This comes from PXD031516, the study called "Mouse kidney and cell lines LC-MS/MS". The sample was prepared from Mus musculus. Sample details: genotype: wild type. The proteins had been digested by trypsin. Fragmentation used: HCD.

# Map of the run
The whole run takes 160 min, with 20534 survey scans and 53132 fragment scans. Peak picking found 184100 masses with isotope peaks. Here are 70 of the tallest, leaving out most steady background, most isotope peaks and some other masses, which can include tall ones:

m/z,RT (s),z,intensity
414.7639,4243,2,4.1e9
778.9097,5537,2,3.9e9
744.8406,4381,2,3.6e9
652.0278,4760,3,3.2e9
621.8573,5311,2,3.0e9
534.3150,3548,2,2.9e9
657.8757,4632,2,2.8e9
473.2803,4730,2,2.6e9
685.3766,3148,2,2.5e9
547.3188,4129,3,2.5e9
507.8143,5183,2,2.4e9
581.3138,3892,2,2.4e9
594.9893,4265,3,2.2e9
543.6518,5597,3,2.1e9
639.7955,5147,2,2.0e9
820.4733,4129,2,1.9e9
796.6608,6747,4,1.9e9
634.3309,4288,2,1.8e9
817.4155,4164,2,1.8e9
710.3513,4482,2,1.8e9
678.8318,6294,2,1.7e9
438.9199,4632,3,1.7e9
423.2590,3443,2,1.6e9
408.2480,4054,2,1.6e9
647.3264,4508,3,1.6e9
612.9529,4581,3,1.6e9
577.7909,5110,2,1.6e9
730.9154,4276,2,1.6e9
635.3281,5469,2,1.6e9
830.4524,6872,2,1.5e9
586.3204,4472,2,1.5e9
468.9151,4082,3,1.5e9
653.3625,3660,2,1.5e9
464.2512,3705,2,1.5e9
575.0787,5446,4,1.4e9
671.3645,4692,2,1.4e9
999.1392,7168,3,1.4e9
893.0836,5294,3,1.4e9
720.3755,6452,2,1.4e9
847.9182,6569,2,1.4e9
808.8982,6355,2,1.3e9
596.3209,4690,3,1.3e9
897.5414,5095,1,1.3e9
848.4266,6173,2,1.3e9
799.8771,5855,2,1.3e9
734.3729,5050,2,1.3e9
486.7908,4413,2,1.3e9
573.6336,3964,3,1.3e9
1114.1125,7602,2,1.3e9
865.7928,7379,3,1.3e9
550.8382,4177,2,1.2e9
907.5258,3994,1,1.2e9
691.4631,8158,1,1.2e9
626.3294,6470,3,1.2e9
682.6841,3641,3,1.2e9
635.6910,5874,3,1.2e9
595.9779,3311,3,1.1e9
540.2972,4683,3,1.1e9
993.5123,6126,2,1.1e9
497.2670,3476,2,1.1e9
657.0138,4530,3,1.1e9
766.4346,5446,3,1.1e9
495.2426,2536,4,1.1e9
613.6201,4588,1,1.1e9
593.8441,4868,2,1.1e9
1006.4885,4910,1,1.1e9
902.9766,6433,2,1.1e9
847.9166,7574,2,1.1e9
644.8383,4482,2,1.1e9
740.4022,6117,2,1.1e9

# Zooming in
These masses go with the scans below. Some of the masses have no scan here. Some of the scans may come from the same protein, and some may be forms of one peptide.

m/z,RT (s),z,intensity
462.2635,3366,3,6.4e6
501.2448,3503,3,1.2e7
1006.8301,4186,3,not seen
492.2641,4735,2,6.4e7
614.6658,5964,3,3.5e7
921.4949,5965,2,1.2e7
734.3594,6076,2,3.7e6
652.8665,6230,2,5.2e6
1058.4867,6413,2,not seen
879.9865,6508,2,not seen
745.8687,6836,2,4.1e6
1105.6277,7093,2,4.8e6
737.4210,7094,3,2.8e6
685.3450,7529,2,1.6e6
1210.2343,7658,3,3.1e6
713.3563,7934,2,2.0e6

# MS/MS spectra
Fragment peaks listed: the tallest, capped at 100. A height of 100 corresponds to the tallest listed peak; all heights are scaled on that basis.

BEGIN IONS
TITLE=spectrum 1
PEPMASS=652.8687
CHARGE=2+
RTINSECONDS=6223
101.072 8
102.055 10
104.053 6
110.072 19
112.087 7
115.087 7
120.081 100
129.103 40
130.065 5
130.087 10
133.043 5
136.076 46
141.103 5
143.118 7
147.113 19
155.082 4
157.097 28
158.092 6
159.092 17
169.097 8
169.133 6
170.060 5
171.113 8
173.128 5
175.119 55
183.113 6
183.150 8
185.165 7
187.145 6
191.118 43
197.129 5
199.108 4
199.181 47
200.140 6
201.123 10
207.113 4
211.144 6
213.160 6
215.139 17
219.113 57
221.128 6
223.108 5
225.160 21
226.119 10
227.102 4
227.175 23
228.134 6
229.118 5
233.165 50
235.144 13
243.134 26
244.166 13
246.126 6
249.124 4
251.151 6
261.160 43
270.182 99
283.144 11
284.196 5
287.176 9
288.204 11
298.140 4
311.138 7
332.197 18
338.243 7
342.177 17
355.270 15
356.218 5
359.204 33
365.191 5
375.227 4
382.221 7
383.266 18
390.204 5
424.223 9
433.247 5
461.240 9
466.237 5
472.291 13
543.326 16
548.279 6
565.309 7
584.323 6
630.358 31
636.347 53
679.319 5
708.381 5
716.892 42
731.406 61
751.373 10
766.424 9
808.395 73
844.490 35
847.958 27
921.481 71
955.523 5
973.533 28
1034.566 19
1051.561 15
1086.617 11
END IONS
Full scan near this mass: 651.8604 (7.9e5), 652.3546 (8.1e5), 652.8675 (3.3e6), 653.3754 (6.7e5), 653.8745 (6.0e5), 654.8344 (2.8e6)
What it could be:
1. AFLELTSALPSR [0.90]
Protein: tRNA wybutosine-synthesizing protein 4 (Lcmt2, Q8BYR1)
Explained peaks:
102.06 → imm. E
112.09 → imm. R-NH3
120.08 → imm. F
158.09 → y1-NH3
175.12 → y1
191.12 → a2
219.11 → b2
332.20 → b3
342.18 → y3-NH3
356.22 → internal LEL
359.20 → y3
390.20 → internal FLE
433.25 → a4
461.24 → b4
472.29 → y4
543.33 → y5
630.36 → y6
731.41 → y7
844.49 → y8
955.52 → y9-H2O
973.53 → y9
1086.62 → y10

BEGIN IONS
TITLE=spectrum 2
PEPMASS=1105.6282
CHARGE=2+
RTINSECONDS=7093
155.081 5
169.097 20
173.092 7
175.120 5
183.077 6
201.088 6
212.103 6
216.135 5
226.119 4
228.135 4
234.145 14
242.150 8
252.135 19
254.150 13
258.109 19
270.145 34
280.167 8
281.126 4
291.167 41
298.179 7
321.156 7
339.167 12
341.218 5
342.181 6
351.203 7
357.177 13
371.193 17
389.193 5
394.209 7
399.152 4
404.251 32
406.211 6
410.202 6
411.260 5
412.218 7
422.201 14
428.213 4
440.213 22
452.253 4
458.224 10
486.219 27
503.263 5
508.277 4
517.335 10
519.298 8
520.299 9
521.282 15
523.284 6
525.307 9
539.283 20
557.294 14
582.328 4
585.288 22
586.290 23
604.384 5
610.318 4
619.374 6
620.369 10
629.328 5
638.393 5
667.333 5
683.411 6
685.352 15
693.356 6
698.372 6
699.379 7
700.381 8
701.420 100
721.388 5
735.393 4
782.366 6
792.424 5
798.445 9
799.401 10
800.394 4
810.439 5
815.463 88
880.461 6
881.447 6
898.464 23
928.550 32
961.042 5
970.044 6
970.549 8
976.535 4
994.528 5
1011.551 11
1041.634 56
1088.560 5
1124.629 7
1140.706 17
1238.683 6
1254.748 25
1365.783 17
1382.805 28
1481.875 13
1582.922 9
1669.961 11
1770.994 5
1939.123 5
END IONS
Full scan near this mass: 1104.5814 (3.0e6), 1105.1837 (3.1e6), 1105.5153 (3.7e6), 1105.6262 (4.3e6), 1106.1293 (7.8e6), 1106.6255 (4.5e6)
What it could be:
1. ASIPATSTVQNVLINPSLIGSK [0.99]
Protein: Transcription initiation factor TFIID subunit 9 (Taf9, Q8VI33)
Explained peaks:
155.08 → internal AT-H2O
169.10 → internal PA
173.09 → internal AT
212.10 → internal NP
216.14 → y2-H2O
228.14 → internal VQ
234.15 → y2
252.14 → internal PAT-H2O
254.15 → b3-H2O
270.15 → internal PAT
280.17 → internal SIP-H2O
291.17 → y3
298.18 → internal SIP
341.22 → internal LIN
342.18 → internal VQN
351.20 → b4-H2O
357.18 → internal PATS
404.25 → y4
411.26 → internal PSLI
412.22 → internal INPS
458.22 → internal PATST
517.34 → y5
523.28 → b6-H2O
557.29 → internal PATSTV
610.32 → b7-H2O
683.41 → y7-H2O
701.42 → y7
798.45 → y8-NH3
810.44 → b9-H2O
815.46 → y8
928.55 → y9
961.04 → y19-H2O++
970.04 → y19++
970.55 → y19++ 13C
1041.63 → y10
1140.71 → y11
1254.75 → y12
1365.78 → y13-NH3
1382.81 → y13
1481.88 → y14
1582.92 → y15
1669.96 → y16
1770.99 → y17

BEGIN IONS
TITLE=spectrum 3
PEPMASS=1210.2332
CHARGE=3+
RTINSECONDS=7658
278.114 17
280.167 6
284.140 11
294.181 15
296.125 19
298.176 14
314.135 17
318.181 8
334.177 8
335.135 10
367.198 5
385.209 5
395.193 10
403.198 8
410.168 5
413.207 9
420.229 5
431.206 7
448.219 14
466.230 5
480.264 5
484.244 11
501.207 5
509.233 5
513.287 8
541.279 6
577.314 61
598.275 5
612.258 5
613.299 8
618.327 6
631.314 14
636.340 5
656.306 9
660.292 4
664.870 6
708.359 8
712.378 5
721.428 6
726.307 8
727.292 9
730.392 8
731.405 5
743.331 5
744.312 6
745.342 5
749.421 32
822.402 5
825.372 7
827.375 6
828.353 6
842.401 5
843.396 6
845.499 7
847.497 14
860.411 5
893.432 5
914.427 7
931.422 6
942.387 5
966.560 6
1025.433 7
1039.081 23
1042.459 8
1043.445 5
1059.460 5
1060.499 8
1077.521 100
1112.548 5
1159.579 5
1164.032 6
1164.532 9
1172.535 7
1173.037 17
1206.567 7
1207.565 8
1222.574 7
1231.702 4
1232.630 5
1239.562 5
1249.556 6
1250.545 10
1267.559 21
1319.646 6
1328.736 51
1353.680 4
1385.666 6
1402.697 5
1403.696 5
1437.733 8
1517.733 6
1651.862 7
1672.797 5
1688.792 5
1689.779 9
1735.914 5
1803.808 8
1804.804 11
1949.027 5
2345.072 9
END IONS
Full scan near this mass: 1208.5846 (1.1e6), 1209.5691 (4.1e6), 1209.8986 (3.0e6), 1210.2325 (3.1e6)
What it could be: no reliable match

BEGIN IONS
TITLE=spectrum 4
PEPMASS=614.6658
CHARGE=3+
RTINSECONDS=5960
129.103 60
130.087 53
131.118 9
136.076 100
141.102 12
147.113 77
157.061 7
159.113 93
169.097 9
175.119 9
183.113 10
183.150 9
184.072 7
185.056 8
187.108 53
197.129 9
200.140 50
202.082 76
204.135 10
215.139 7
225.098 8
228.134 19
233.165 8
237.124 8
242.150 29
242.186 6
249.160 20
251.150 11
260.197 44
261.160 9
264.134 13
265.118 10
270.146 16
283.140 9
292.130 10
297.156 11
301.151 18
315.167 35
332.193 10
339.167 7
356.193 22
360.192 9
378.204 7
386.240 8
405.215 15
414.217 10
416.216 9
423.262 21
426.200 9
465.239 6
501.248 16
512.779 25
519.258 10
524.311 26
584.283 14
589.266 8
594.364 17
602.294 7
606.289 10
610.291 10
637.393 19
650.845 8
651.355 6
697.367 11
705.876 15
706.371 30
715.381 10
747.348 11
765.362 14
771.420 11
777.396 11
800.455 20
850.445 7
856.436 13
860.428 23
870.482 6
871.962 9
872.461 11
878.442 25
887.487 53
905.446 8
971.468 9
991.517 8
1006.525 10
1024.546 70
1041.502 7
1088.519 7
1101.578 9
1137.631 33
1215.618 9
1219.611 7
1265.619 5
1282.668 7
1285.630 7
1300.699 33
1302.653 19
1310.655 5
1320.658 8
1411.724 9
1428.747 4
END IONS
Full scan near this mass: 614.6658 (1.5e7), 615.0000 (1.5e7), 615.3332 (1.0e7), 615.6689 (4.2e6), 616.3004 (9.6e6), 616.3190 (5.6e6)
What it could be:
1. VSNLQYLHSYLTYIK [0.99]
Protein: Signal recognition particle subunit SRP68 (Srp68, Q8BMA6)
Explained peaks:
129.10 → y1-H2O
130.09 → y1-NH3
136.08 → imm. Y
147.11 → y1
159.11 → a2
169.10 → b2-H2O
184.07 → internal SN-H2O
187.11 → b2
197.13 → internal LT-H2O
200.14 → internal NL-CO
202.08 → internal SN
215.14 → internal LT
225.10 → internal HS
228.13 → internal NL
237.12 → internal TY-CO
242.15 → internal LQ
242.19 → y2-H2O
251.15 → internal LH
260.20 → y2
264.13 → internal QY-CO
265.12 → internal TY
283.14 → b3-H2O
292.13 → internal QY
297.16 → internal SNL-H2O
301.15 → b3
315.17 → internal SNL
356.19 → internal NLQ
360.19 → internal YLT-H2O
378.20 → internal YLT
405.22 → internal LQY
423.26 → y3
501.25 → internal YLHS
512.78 → y8++
519.26 → internal NLQY
524.31 → y4
637.39 → y5
650.85 → y10++
705.88 → y11-H2O++
706.37 → y11-NH3++
771.42 → y12++
800.46 → y6
871.96 → y14++
872.46 → y14++ 13C
887.49 → y7
1006.53 → y8-H2O
1024.55 → y8
1137.63 → y9
1282.67 → y10-H2O
1300.70 → y10
1411.72 → y11-NH3
1428.75 → y11

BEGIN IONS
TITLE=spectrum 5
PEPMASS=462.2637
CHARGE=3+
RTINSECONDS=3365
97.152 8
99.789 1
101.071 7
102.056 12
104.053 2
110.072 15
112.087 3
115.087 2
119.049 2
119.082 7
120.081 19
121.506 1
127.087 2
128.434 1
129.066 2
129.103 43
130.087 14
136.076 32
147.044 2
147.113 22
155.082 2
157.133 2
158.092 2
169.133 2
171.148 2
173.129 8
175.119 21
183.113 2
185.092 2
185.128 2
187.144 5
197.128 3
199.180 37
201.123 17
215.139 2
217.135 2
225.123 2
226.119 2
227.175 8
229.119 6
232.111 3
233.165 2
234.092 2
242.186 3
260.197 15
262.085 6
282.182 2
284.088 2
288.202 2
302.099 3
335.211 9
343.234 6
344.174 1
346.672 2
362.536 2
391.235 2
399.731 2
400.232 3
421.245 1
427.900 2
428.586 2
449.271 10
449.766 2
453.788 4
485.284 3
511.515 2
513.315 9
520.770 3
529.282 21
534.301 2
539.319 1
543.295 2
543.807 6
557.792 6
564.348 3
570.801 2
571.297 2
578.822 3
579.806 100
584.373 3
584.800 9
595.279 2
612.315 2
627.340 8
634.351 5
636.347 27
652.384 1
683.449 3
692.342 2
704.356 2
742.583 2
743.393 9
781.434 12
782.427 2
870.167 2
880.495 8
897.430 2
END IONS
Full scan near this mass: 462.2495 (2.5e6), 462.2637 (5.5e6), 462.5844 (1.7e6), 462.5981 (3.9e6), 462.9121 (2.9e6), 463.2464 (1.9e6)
What it could be:
1. LLTC[Carbamidomethyl]VERPQLR [0.99]
Protein: Serine/threonine-protein phosphatase 6 regulatory subunit 1 (Ppp6r1, Q7TSI3)
Explained peaks:
101.07 → imm. Q
102.06 → imm. E
112.09 → imm. R-NH3
158.09 → y1-NH3
175.12 → y1
187.14 → internal LT-CO
197.13 → internal LT-H2O
199.18 → a2
201.12 → internal VE-CO
215.14 → internal LT
226.12 → internal PQ
227.18 → b2
229.12 → internal VE
234.09 → internal TC[Carbamidomethyl]-CO
262.09 → internal TC[Carbamidomethyl]
288.20 → y2
335.21 → y5++
399.73 → y6++
400.23 → y6++ 13C
449.27 → y7++
513.32 → y4
520.77 → y8-NH3++
529.28 → y8++
570.80 → y9-H2O++
571.30 → y9-NH3++
579.81 → y9++
627.34 → y10-H2O++
636.35 → y10++
652.38 → y5-NH3
781.43 → y6-NH3
880.50 → y7-NH3

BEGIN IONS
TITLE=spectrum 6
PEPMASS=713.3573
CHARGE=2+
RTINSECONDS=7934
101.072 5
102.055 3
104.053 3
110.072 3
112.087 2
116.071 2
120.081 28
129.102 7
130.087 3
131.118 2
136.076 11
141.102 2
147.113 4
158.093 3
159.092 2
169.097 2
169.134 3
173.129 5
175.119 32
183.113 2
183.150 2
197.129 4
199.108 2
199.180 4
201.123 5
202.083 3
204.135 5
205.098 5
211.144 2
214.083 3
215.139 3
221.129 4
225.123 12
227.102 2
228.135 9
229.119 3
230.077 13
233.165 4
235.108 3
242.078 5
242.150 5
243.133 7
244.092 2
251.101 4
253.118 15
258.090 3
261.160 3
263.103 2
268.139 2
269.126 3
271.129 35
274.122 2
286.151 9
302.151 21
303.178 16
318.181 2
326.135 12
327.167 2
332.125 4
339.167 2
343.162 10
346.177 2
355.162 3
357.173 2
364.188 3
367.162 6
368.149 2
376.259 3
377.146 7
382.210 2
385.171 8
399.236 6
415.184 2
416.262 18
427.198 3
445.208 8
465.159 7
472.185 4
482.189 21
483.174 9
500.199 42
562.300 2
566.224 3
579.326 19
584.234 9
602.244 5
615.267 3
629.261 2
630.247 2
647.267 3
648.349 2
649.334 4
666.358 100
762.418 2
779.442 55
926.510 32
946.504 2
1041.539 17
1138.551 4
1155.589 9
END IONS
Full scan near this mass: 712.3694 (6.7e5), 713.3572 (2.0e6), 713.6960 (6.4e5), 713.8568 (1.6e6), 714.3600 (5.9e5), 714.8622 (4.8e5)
What it could be:
1. [Formyl]-ELNDFISYLQR [0.70]
2. other [0.30]
Protein: Protein disulfide-isomerase A3 (Pdia3, P27773), if the peptide is right
Explained peaks:
101.07 → imm. Q
102.06 → imm. E
112.09 → imm. R-NH3
120.08 → imm. F
136.08 → imm. Y
158.09 → y1-NH3
173.13 → internal IS-CO
175.12 → y1
183.11 → internal IS-H2O
201.12 → internal IS
202.08 → internal ND-CO
228.14 → internal LN
230.08 → internal ND
233.17 → internal FI-CO
235.11 → internal DF-CO
242.15 → internal LQ
243.13 → a2
251.10 → internal SY
253.12 → b2-H2O
261.16 → internal FI
263.10 → internal DF
271.13 → b2
286.15 → y2-NH3
303.18 → y2
343.16 → internal LND
346.18 → internal ISY-H2O
357.17 → a3
364.19 → internal ISY
367.16 → b3-H2O
368.15 → b3-NH3
377.15 → internal NDF
385.17 → b3
399.24 → y3-NH3
416.26 → y3
482.19 → b4-H2O
483.17 → b4-NH3
500.20 → b4
562.30 → y4-NH3
579.33 → y4
629.26 → b5-H2O
630.25 → b5-NH3
647.27 → b5
648.35 → y5-H2O
649.33 → y5-NH3
666.36 → y5
762.42 → y6-NH3
779.44 → y6
926.51 → y7
1041.54 → y8
1138.55 → y9-NH3
1155.59 → y9

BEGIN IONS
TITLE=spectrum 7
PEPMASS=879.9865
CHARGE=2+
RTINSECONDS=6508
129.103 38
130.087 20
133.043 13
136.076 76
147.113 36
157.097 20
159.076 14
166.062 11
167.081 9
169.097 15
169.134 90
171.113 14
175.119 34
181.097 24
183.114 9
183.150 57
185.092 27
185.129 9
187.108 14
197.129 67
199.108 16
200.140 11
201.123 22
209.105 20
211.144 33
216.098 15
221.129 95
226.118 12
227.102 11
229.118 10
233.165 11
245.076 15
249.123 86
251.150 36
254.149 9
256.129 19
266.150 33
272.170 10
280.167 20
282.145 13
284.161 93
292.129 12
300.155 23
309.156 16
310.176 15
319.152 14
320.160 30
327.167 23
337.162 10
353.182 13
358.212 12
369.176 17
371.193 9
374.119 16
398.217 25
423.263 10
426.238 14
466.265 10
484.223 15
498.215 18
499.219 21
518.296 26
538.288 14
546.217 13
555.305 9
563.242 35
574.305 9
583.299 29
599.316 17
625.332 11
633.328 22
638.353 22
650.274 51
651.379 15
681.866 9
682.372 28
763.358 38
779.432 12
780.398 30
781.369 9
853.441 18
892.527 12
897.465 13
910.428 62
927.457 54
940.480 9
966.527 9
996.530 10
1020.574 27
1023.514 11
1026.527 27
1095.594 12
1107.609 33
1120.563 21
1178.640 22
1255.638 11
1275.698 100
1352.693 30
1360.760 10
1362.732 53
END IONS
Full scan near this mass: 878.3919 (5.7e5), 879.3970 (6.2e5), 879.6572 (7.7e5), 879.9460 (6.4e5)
What it could be:
1. LSPVSPASGALQLDLYK [0.99]
Protein: tRNA wybutosine-synthesizing protein 4 (Lcmt2, Q8BYR1)
Explained peaks:
129.10 → y1-H2O
130.09 → y1-NH3
136.08 → imm. Y
147.11 → y1
183.11 → b2-H2O
201.12 → b2
216.10 → internal ASG
256.13 → internal SPA
266.15 → internal SPV-H2O
280.17 → b3-H2O
284.16 → internal SPV
310.18 → y2
371.19 → internal SPVS
423.26 → y3
466.27 → b5-H2O
538.29 → y4
638.35 → y12++
651.38 → y5
681.87 → y13++
779.43 → y6
892.53 → y7
1020.57 → y9
1107.61 → y10
1178.64 → y11
1275.70 → y12
1362.73 → y13

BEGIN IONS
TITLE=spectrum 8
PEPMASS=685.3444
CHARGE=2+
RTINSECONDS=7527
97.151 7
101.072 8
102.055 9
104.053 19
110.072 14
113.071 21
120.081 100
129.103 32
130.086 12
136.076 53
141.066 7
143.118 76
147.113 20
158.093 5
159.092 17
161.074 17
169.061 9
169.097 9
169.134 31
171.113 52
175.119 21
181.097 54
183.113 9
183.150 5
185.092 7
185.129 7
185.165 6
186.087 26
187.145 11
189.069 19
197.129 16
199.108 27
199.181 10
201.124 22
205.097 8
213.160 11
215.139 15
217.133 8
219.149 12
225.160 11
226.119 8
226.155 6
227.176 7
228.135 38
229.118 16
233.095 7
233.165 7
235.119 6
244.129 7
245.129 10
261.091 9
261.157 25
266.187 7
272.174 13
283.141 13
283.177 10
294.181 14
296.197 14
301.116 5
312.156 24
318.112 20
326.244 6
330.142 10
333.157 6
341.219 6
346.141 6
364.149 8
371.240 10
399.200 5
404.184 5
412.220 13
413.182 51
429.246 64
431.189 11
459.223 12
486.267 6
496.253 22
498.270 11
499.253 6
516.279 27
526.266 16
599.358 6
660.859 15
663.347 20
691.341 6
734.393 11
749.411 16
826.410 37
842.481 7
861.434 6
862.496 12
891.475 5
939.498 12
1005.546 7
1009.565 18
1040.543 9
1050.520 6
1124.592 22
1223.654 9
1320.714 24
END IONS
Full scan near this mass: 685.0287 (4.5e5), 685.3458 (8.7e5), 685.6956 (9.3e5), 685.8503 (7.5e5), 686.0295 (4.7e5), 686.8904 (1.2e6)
What it could be:
1. [Formyl]-GFPTIYFSPANK [0.85]
2. other [0.15]
Protein: Protein disulfide-isomerase A3 (Pdia3, P27773)
Explained peaks:
120.08 → imm. F
129.10 → y1-H2O
130.09 → y1-NH3
136.08 → imm. Y
147.11 → y1
205.10 → a2
233.10 → b2
244.13 → y2-NH3
261.16 → y2
283.14 → internal PAN
330.14 → b3
412.22 → y4-NH3
413.18 → b4-H2O
429.25 → y4
431.19 → b4
498.27 → y5-H2O
499.25 → y5-NH3
516.28 → y5
526.27 → b5-H2O
663.35 → y6
826.41 → y7
939.50 → y8
1040.54 → y9

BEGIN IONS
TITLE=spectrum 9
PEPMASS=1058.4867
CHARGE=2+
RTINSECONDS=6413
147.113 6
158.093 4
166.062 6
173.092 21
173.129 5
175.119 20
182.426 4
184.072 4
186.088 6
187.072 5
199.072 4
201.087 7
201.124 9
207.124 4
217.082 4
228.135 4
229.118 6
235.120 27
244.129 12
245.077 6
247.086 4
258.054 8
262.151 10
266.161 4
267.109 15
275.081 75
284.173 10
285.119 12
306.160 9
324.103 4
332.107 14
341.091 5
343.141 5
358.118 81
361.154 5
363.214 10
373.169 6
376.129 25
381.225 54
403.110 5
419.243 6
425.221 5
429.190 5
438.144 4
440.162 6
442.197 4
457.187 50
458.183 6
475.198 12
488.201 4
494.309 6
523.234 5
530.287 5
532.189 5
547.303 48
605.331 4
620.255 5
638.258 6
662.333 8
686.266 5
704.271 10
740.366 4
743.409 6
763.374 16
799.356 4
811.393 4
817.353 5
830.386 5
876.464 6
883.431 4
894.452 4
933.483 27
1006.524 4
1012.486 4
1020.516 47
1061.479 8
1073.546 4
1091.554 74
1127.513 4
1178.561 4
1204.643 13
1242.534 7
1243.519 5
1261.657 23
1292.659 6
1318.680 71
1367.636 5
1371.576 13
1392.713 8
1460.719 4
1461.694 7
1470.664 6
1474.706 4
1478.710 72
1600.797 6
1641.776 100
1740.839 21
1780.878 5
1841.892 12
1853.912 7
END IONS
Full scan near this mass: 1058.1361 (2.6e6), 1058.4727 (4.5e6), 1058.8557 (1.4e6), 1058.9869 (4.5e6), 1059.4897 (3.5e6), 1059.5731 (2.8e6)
What it could be:
1. NC[Carbamidomethyl]TVYC[Carbamidomethyl]GGIASGLTDQLMR [0.99]
Protein: Nucleolysin TIAR (Tial1, P70318)
Explained peaks:
158.09 → y1-NH3
173.13 → internal TV-CO
175.12 → y1
199.07 → internal TD-H2O
201.12 → internal TV
217.08 → internal TD
228.14 → internal GGI
247.09 → a2
258.05 → b2-NH3
275.08 → b2
306.16 → y2
324.10 → internal YC[Carbamidomethyl]
343.14 → internal C[Carbamidomethyl]TV-H2O
358.12 → b3-H2O
361.15 → internal C[Carbamidomethyl]TV
376.13 → b3
419.24 → y3
438.14 → internal YC[Carbamidomethyl]GG
457.19 → b4-H2O
475.20 → b4
547.30 → y4
620.26 → b5-H2O
638.26 → b5
662.33 → y5
763.37 → y6
876.46 → y7
933.48 → y8
1020.52 → y9
1073.55 → y10-H2O
1091.55 → y10
1204.64 → y11
1261.66 → y12
1318.68 → y13
1461.69 → y14-NH3
1478.71 → y14
1641.78 → y15
1740.84 → y16
1841.89 → y17

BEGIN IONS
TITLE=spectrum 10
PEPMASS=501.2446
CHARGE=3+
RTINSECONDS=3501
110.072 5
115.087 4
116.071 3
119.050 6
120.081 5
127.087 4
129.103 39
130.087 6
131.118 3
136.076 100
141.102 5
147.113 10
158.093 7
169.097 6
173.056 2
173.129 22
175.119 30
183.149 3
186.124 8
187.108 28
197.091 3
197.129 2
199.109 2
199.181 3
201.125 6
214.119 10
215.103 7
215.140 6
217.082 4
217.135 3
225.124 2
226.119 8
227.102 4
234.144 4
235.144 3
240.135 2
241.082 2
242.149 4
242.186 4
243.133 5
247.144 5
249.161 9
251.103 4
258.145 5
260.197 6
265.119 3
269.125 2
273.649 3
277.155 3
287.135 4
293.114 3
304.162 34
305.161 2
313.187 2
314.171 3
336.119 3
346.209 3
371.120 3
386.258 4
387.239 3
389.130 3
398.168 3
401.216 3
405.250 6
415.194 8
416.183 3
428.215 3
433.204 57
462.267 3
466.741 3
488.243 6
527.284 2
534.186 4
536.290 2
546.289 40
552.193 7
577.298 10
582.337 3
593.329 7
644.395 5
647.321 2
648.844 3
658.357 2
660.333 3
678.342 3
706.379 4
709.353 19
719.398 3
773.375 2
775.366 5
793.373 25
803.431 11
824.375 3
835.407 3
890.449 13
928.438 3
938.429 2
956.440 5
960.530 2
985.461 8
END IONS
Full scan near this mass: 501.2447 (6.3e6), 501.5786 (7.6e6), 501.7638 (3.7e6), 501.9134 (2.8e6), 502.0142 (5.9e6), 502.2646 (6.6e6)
What it could be:
1. KLYGDTDYLEER [0.99]
Protein: CTP synthase 1 (Ctps1, P70698)
Explained peaks:
136.08 → imm. Y
158.09 → y1-NH3
173.06 → internal GD
175.12 → y1
215.14 → internal LE-CO
217.08 → internal DT
225.12 → internal LE-H2O
242.19 → b2
243.13 → internal LE
249.16 → internal LY-CO
273.65 → y4++
277.16 → internal LY
287.14 → y2-NH3
304.16 → y2
336.12 → internal YGD
387.24 → b3-H2O
389.13 → internal GDTD
405.25 → b3
415.19 → y3-H2O
416.18 → y3-NH3
433.20 → y3
462.27 → b4
546.29 → y4
577.30 → b5
660.33 → b6-H2O
678.34 → b6
709.35 → y5
775.37 → b7-H2O
793.37 → b7
824.38 → y6
928.44 → a8
938.43 → b8-H2O
956.44 → b8
Probable co-eluting peptide: IQFKPDDGISPER, charge 3, m/z 501.26; its peaks: b2 242.15, y3 401.22, y4 488.24, y6 658.36, y7 773.38, y9 985.46

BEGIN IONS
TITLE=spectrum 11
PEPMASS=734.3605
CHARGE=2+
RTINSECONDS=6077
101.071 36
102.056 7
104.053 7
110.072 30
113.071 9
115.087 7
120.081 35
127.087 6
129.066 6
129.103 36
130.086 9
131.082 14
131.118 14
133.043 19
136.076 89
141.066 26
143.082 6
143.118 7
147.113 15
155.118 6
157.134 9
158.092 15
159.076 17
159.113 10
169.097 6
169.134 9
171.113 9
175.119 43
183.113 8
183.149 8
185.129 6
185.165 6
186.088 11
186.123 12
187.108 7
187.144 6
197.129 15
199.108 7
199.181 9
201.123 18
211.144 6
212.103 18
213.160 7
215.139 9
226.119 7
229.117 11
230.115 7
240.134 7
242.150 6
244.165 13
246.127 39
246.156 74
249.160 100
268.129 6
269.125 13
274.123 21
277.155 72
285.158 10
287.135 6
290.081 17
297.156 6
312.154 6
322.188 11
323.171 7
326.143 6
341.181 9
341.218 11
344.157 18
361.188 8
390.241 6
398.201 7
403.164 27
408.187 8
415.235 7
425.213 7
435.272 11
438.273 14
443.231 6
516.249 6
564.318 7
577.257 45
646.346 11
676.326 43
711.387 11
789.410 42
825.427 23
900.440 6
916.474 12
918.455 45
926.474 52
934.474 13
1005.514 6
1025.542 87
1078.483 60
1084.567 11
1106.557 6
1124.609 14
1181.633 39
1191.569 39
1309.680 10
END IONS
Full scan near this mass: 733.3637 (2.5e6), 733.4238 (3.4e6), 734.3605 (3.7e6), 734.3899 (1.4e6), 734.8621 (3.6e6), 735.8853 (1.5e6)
What it could be:
1. YLLC[Carbamidomethyl]ELVSEDAR [0.99]
Protein: Ribonuclease P/MRP protein subunit POP5 (Pop5, Q9DB28)
Explained peaks:
102.06 → imm. E
133.04 → imm. C(cam)
136.08 → imm. Y
158.09 → y1-NH3
175.12 → y1
246.16 → y2
249.16 → a2
277.16 → b2
344.16 → y3-NH3
390.24 → b3
403.16 → internal LC[Carbamidomethyl]E
516.25 → internal LLC[Carbamidomethyl]E
577.26 → y5
676.33 → y6
789.41 → y7
900.44 → y8-H2O
918.46 → y8
1078.48 → y9
1191.57 → y10

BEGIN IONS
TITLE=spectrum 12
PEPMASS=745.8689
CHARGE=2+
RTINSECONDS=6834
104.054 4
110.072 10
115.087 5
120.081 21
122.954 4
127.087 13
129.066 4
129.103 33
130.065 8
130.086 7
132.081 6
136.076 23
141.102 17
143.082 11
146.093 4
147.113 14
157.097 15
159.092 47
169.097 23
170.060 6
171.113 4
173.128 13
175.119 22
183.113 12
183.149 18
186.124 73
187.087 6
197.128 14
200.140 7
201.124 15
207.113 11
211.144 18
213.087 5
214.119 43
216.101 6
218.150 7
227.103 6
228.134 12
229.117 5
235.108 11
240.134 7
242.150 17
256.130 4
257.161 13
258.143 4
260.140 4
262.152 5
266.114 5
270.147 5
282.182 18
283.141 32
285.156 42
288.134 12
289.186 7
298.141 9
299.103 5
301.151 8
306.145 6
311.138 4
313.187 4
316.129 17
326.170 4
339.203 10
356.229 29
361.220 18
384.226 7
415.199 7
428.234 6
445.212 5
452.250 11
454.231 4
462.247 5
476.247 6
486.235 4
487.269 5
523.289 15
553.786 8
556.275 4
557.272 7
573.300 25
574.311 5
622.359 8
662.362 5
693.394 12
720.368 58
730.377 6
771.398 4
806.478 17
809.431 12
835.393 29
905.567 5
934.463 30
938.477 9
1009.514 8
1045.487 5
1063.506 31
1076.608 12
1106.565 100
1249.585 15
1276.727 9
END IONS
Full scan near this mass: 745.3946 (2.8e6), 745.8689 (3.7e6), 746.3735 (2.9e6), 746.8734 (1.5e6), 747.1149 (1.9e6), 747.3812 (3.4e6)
What it could be:
1. AAVWEVDFPDVSR [0.99]
Protein: tRNA wybutosine-synthesizing protein 4 (Lcmt2, Q8BYR1)
Explained peaks:
115.09 → a2
120.08 → imm. F
143.08 → b2
159.09 → imm. W
175.12 → y1
242.15 → b3
262.15 → y2
361.22 → y3
415.20 → internal VWE
428.23 → b4
476.25 → y4
486.24 → internal AVWE
556.28 → y5-NH3
557.27 → b5
573.30 → y5
720.37 → y6
835.39 → y7
934.46 → y8
1045.49 → y9-H2O
1063.51 → y9
1249.59 → y10
Probable co-eluting peptide: NVSLGNVLAVAYAAK, charge 2, m/z 745.42; its peaks: y1 147.11, b2 214.12, y2 218.15, y3 289.19, b3 301.15, y4 452.25, y5 523.29, y6 622.36, y7 693.39, y8 806.48, y11 1076.61, y13 1276.73

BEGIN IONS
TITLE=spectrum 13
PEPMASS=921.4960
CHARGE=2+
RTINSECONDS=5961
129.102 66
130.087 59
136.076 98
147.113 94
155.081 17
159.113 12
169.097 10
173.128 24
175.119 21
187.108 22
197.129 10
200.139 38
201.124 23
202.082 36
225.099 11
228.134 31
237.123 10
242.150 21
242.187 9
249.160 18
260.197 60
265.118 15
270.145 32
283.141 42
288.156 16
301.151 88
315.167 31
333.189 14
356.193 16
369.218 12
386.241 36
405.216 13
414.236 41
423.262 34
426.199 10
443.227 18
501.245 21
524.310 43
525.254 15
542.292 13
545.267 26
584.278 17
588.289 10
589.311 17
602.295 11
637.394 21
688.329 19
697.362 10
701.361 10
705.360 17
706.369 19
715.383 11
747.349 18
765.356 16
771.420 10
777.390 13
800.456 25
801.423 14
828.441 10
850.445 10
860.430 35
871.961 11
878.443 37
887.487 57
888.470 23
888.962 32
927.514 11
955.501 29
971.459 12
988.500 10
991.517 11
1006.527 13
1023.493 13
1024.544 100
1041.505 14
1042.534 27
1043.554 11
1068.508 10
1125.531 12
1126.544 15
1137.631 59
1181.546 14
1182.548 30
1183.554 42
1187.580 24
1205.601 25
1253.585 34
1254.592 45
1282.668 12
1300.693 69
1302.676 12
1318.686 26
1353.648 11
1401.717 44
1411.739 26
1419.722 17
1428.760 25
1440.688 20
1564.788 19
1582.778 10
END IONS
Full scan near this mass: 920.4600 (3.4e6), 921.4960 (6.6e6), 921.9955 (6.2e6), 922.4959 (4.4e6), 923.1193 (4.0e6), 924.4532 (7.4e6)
The same neutral mass as scan 4, at another charge and at about the same time. The peaks in common include that scan's y6, y7, y8, y9, y10, y11, y12++ and y14++.
What it could be:
1. VSNLQYLHSYLTYIK [0.99]
Protein: Signal recognition particle subunit SRP68 (Srp68, Q8BMA6)
Explained peaks:
129.10 → y1-H2O
130.09 → y1-NH3
136.08 → imm. Y
147.11 → y1
159.11 → a2
169.10 → b2-H2O
187.11 → b2
200.14 → internal NL-CO
202.08 → internal SN
225.10 → internal HS
228.13 → internal NL
237.12 → internal TY-CO
242.15 → internal LQ
242.19 → y2-H2O
260.20 → y2
265.12 → internal TY
283.14 → b3-H2O
301.15 → b3
315.17 → internal SNL
356.19 → internal NLQ
386.24 → a4
405.22 → internal LQY
414.24 → b4
423.26 → y3
443.23 → internal SNLQ
501.25 → internal YLHS
524.31 → y4
542.29 → b5
637.39 → y5
688.33 → b6-NH3
701.36 → b12-H2O++
705.36 → b6
706.37 → y11-NH3++
771.42 → y12++
800.46 → y6
801.42 → b7-NH3
828.44 → y13++
871.96 → y14++
887.49 → y7
955.50 → b8
1006.53 → y8-H2O
1024.54 → y8
1042.53 → b9
1137.63 → y9
1187.58 → b10-H2O
1205.60 → b10
1282.67 → y10-H2O
1300.69 → y10
1318.69 → b11
1401.72 → b12-H2O
1411.74 → y11-NH3
1419.72 → b12
1428.76 → y11
1564.79 → b13-H2O
1582.78 → b13

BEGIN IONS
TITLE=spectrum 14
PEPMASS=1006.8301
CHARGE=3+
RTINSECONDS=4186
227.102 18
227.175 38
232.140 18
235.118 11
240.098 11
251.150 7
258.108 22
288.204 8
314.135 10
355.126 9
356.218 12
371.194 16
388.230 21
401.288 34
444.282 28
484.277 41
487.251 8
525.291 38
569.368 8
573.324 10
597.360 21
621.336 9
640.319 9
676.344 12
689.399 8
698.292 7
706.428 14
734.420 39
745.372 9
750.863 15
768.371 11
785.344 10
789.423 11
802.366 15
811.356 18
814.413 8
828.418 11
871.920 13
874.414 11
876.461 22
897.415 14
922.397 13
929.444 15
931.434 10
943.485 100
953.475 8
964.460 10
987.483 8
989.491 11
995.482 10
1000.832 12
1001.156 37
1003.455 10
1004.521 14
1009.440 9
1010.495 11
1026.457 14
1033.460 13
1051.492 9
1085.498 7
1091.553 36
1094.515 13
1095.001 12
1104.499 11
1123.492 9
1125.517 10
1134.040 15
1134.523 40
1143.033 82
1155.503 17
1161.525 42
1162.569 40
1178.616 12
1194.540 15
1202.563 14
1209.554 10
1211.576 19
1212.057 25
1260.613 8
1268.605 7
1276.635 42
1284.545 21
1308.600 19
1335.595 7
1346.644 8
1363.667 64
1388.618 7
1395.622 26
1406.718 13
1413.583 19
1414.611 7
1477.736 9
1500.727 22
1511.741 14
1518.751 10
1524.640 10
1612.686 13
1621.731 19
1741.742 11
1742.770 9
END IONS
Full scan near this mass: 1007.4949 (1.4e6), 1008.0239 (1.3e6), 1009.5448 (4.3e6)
What it could be:
1. LIEQIHPSKDDNQHSNASQSLC[Carbamidomethyl]DIIR [0.99]
Protein: Serine/threonine-protein phosphatase 6 regulatory subunit 1 (Ppp6r1, Q7TSI3)
Explained peaks:
227.18 → b2
235.12 → internal HP
240.10 → internal EQ-H2O
251.15 → internal IH
258.11 → internal EQ
288.20 → y2
356.22 → b3
371.19 → internal IEQ
401.29 → y3
484.28 → b4
569.37 → a5
597.36 → b5
676.34 → y5
706.43 → a6
734.42 → b6
750.86 → y13++
789.42 → y6
828.42 → b14++
871.92 → b15++
876.46 → y7
931.43 → y24+++
964.46 → b17++
987.48 → y8-NH3
1000.83 → precursor-H2O+++
1001.16 → precursor-NH3+++
1004.52 → y8
1085.50 → y19-H2O++
1091.55 → y9
1094.52 → y19++
1134.04 → y20-H2O++
1134.52 → y20-NH3++
1143.03 → y20++
1202.56 → y21-H2O++
1211.58 → y21++
1276.64 → b11
1346.64 → y12-NH3
1363.67 → y12
1500.73 → y13
1518.75 → b13

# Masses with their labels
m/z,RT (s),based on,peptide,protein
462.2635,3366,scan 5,LLTC[Carbamidomethyl]VERPQLR,Ppp6r1
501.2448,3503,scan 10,KLYGDTDYLEER,Ctps1
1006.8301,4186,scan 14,LIEQIHPSKDDNQHSNASQSLC[Carbamidomethyl]DIIR,Ppp6r1
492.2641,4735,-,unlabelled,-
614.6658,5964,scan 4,VSNLQYLHSYLTYIK,Srp68
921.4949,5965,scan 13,VSNLQYLHSYLTYIK,Srp68
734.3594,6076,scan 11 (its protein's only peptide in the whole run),YLLC[Carbamidomethyl]ELVSEDAR,Pop5 (rests on one peptide)
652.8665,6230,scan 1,AFLELTSALPSR,Lcmt2
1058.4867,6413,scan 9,NC[Carbamidomethyl]TVYC[Carbamidomethyl]GGIASGLTDQLMR,Tial1
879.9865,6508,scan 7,LSPVSPASGALQLDLYK,Lcmt2
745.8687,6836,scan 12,AAVWEVDFPDVSR,Lcmt2
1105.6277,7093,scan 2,ASIPATSTVQNVLINPSLIGSK,Taf9
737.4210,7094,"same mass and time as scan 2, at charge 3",ASIPATSTVQNVLINPSLIGSK,Taf9
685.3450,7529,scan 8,[Formyl]-GFPTIYFSPANK,Pdia3
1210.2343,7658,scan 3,unlabelled,-
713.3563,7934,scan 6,[Formyl]-ELNDFISYLQR (uncertain),"Pdia3, if the peptide is right"

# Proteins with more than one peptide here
- Scans 1, 7 and 12: 3 peptides of tRNA wybutosine-synthesizing protein 4 (Lcmt2, Q8BYR1). These scans cover residues 69-80, 108-120 and 437-453 of its 686 residues.
- Scans 5 and 14: 2 peptides of Serine/threonine-protein phosphatase 6 regulatory subunit 1 (Ppp6r1, Q7TSI3). These scans cover residues 169-179 and 195-220 of its 856 residues.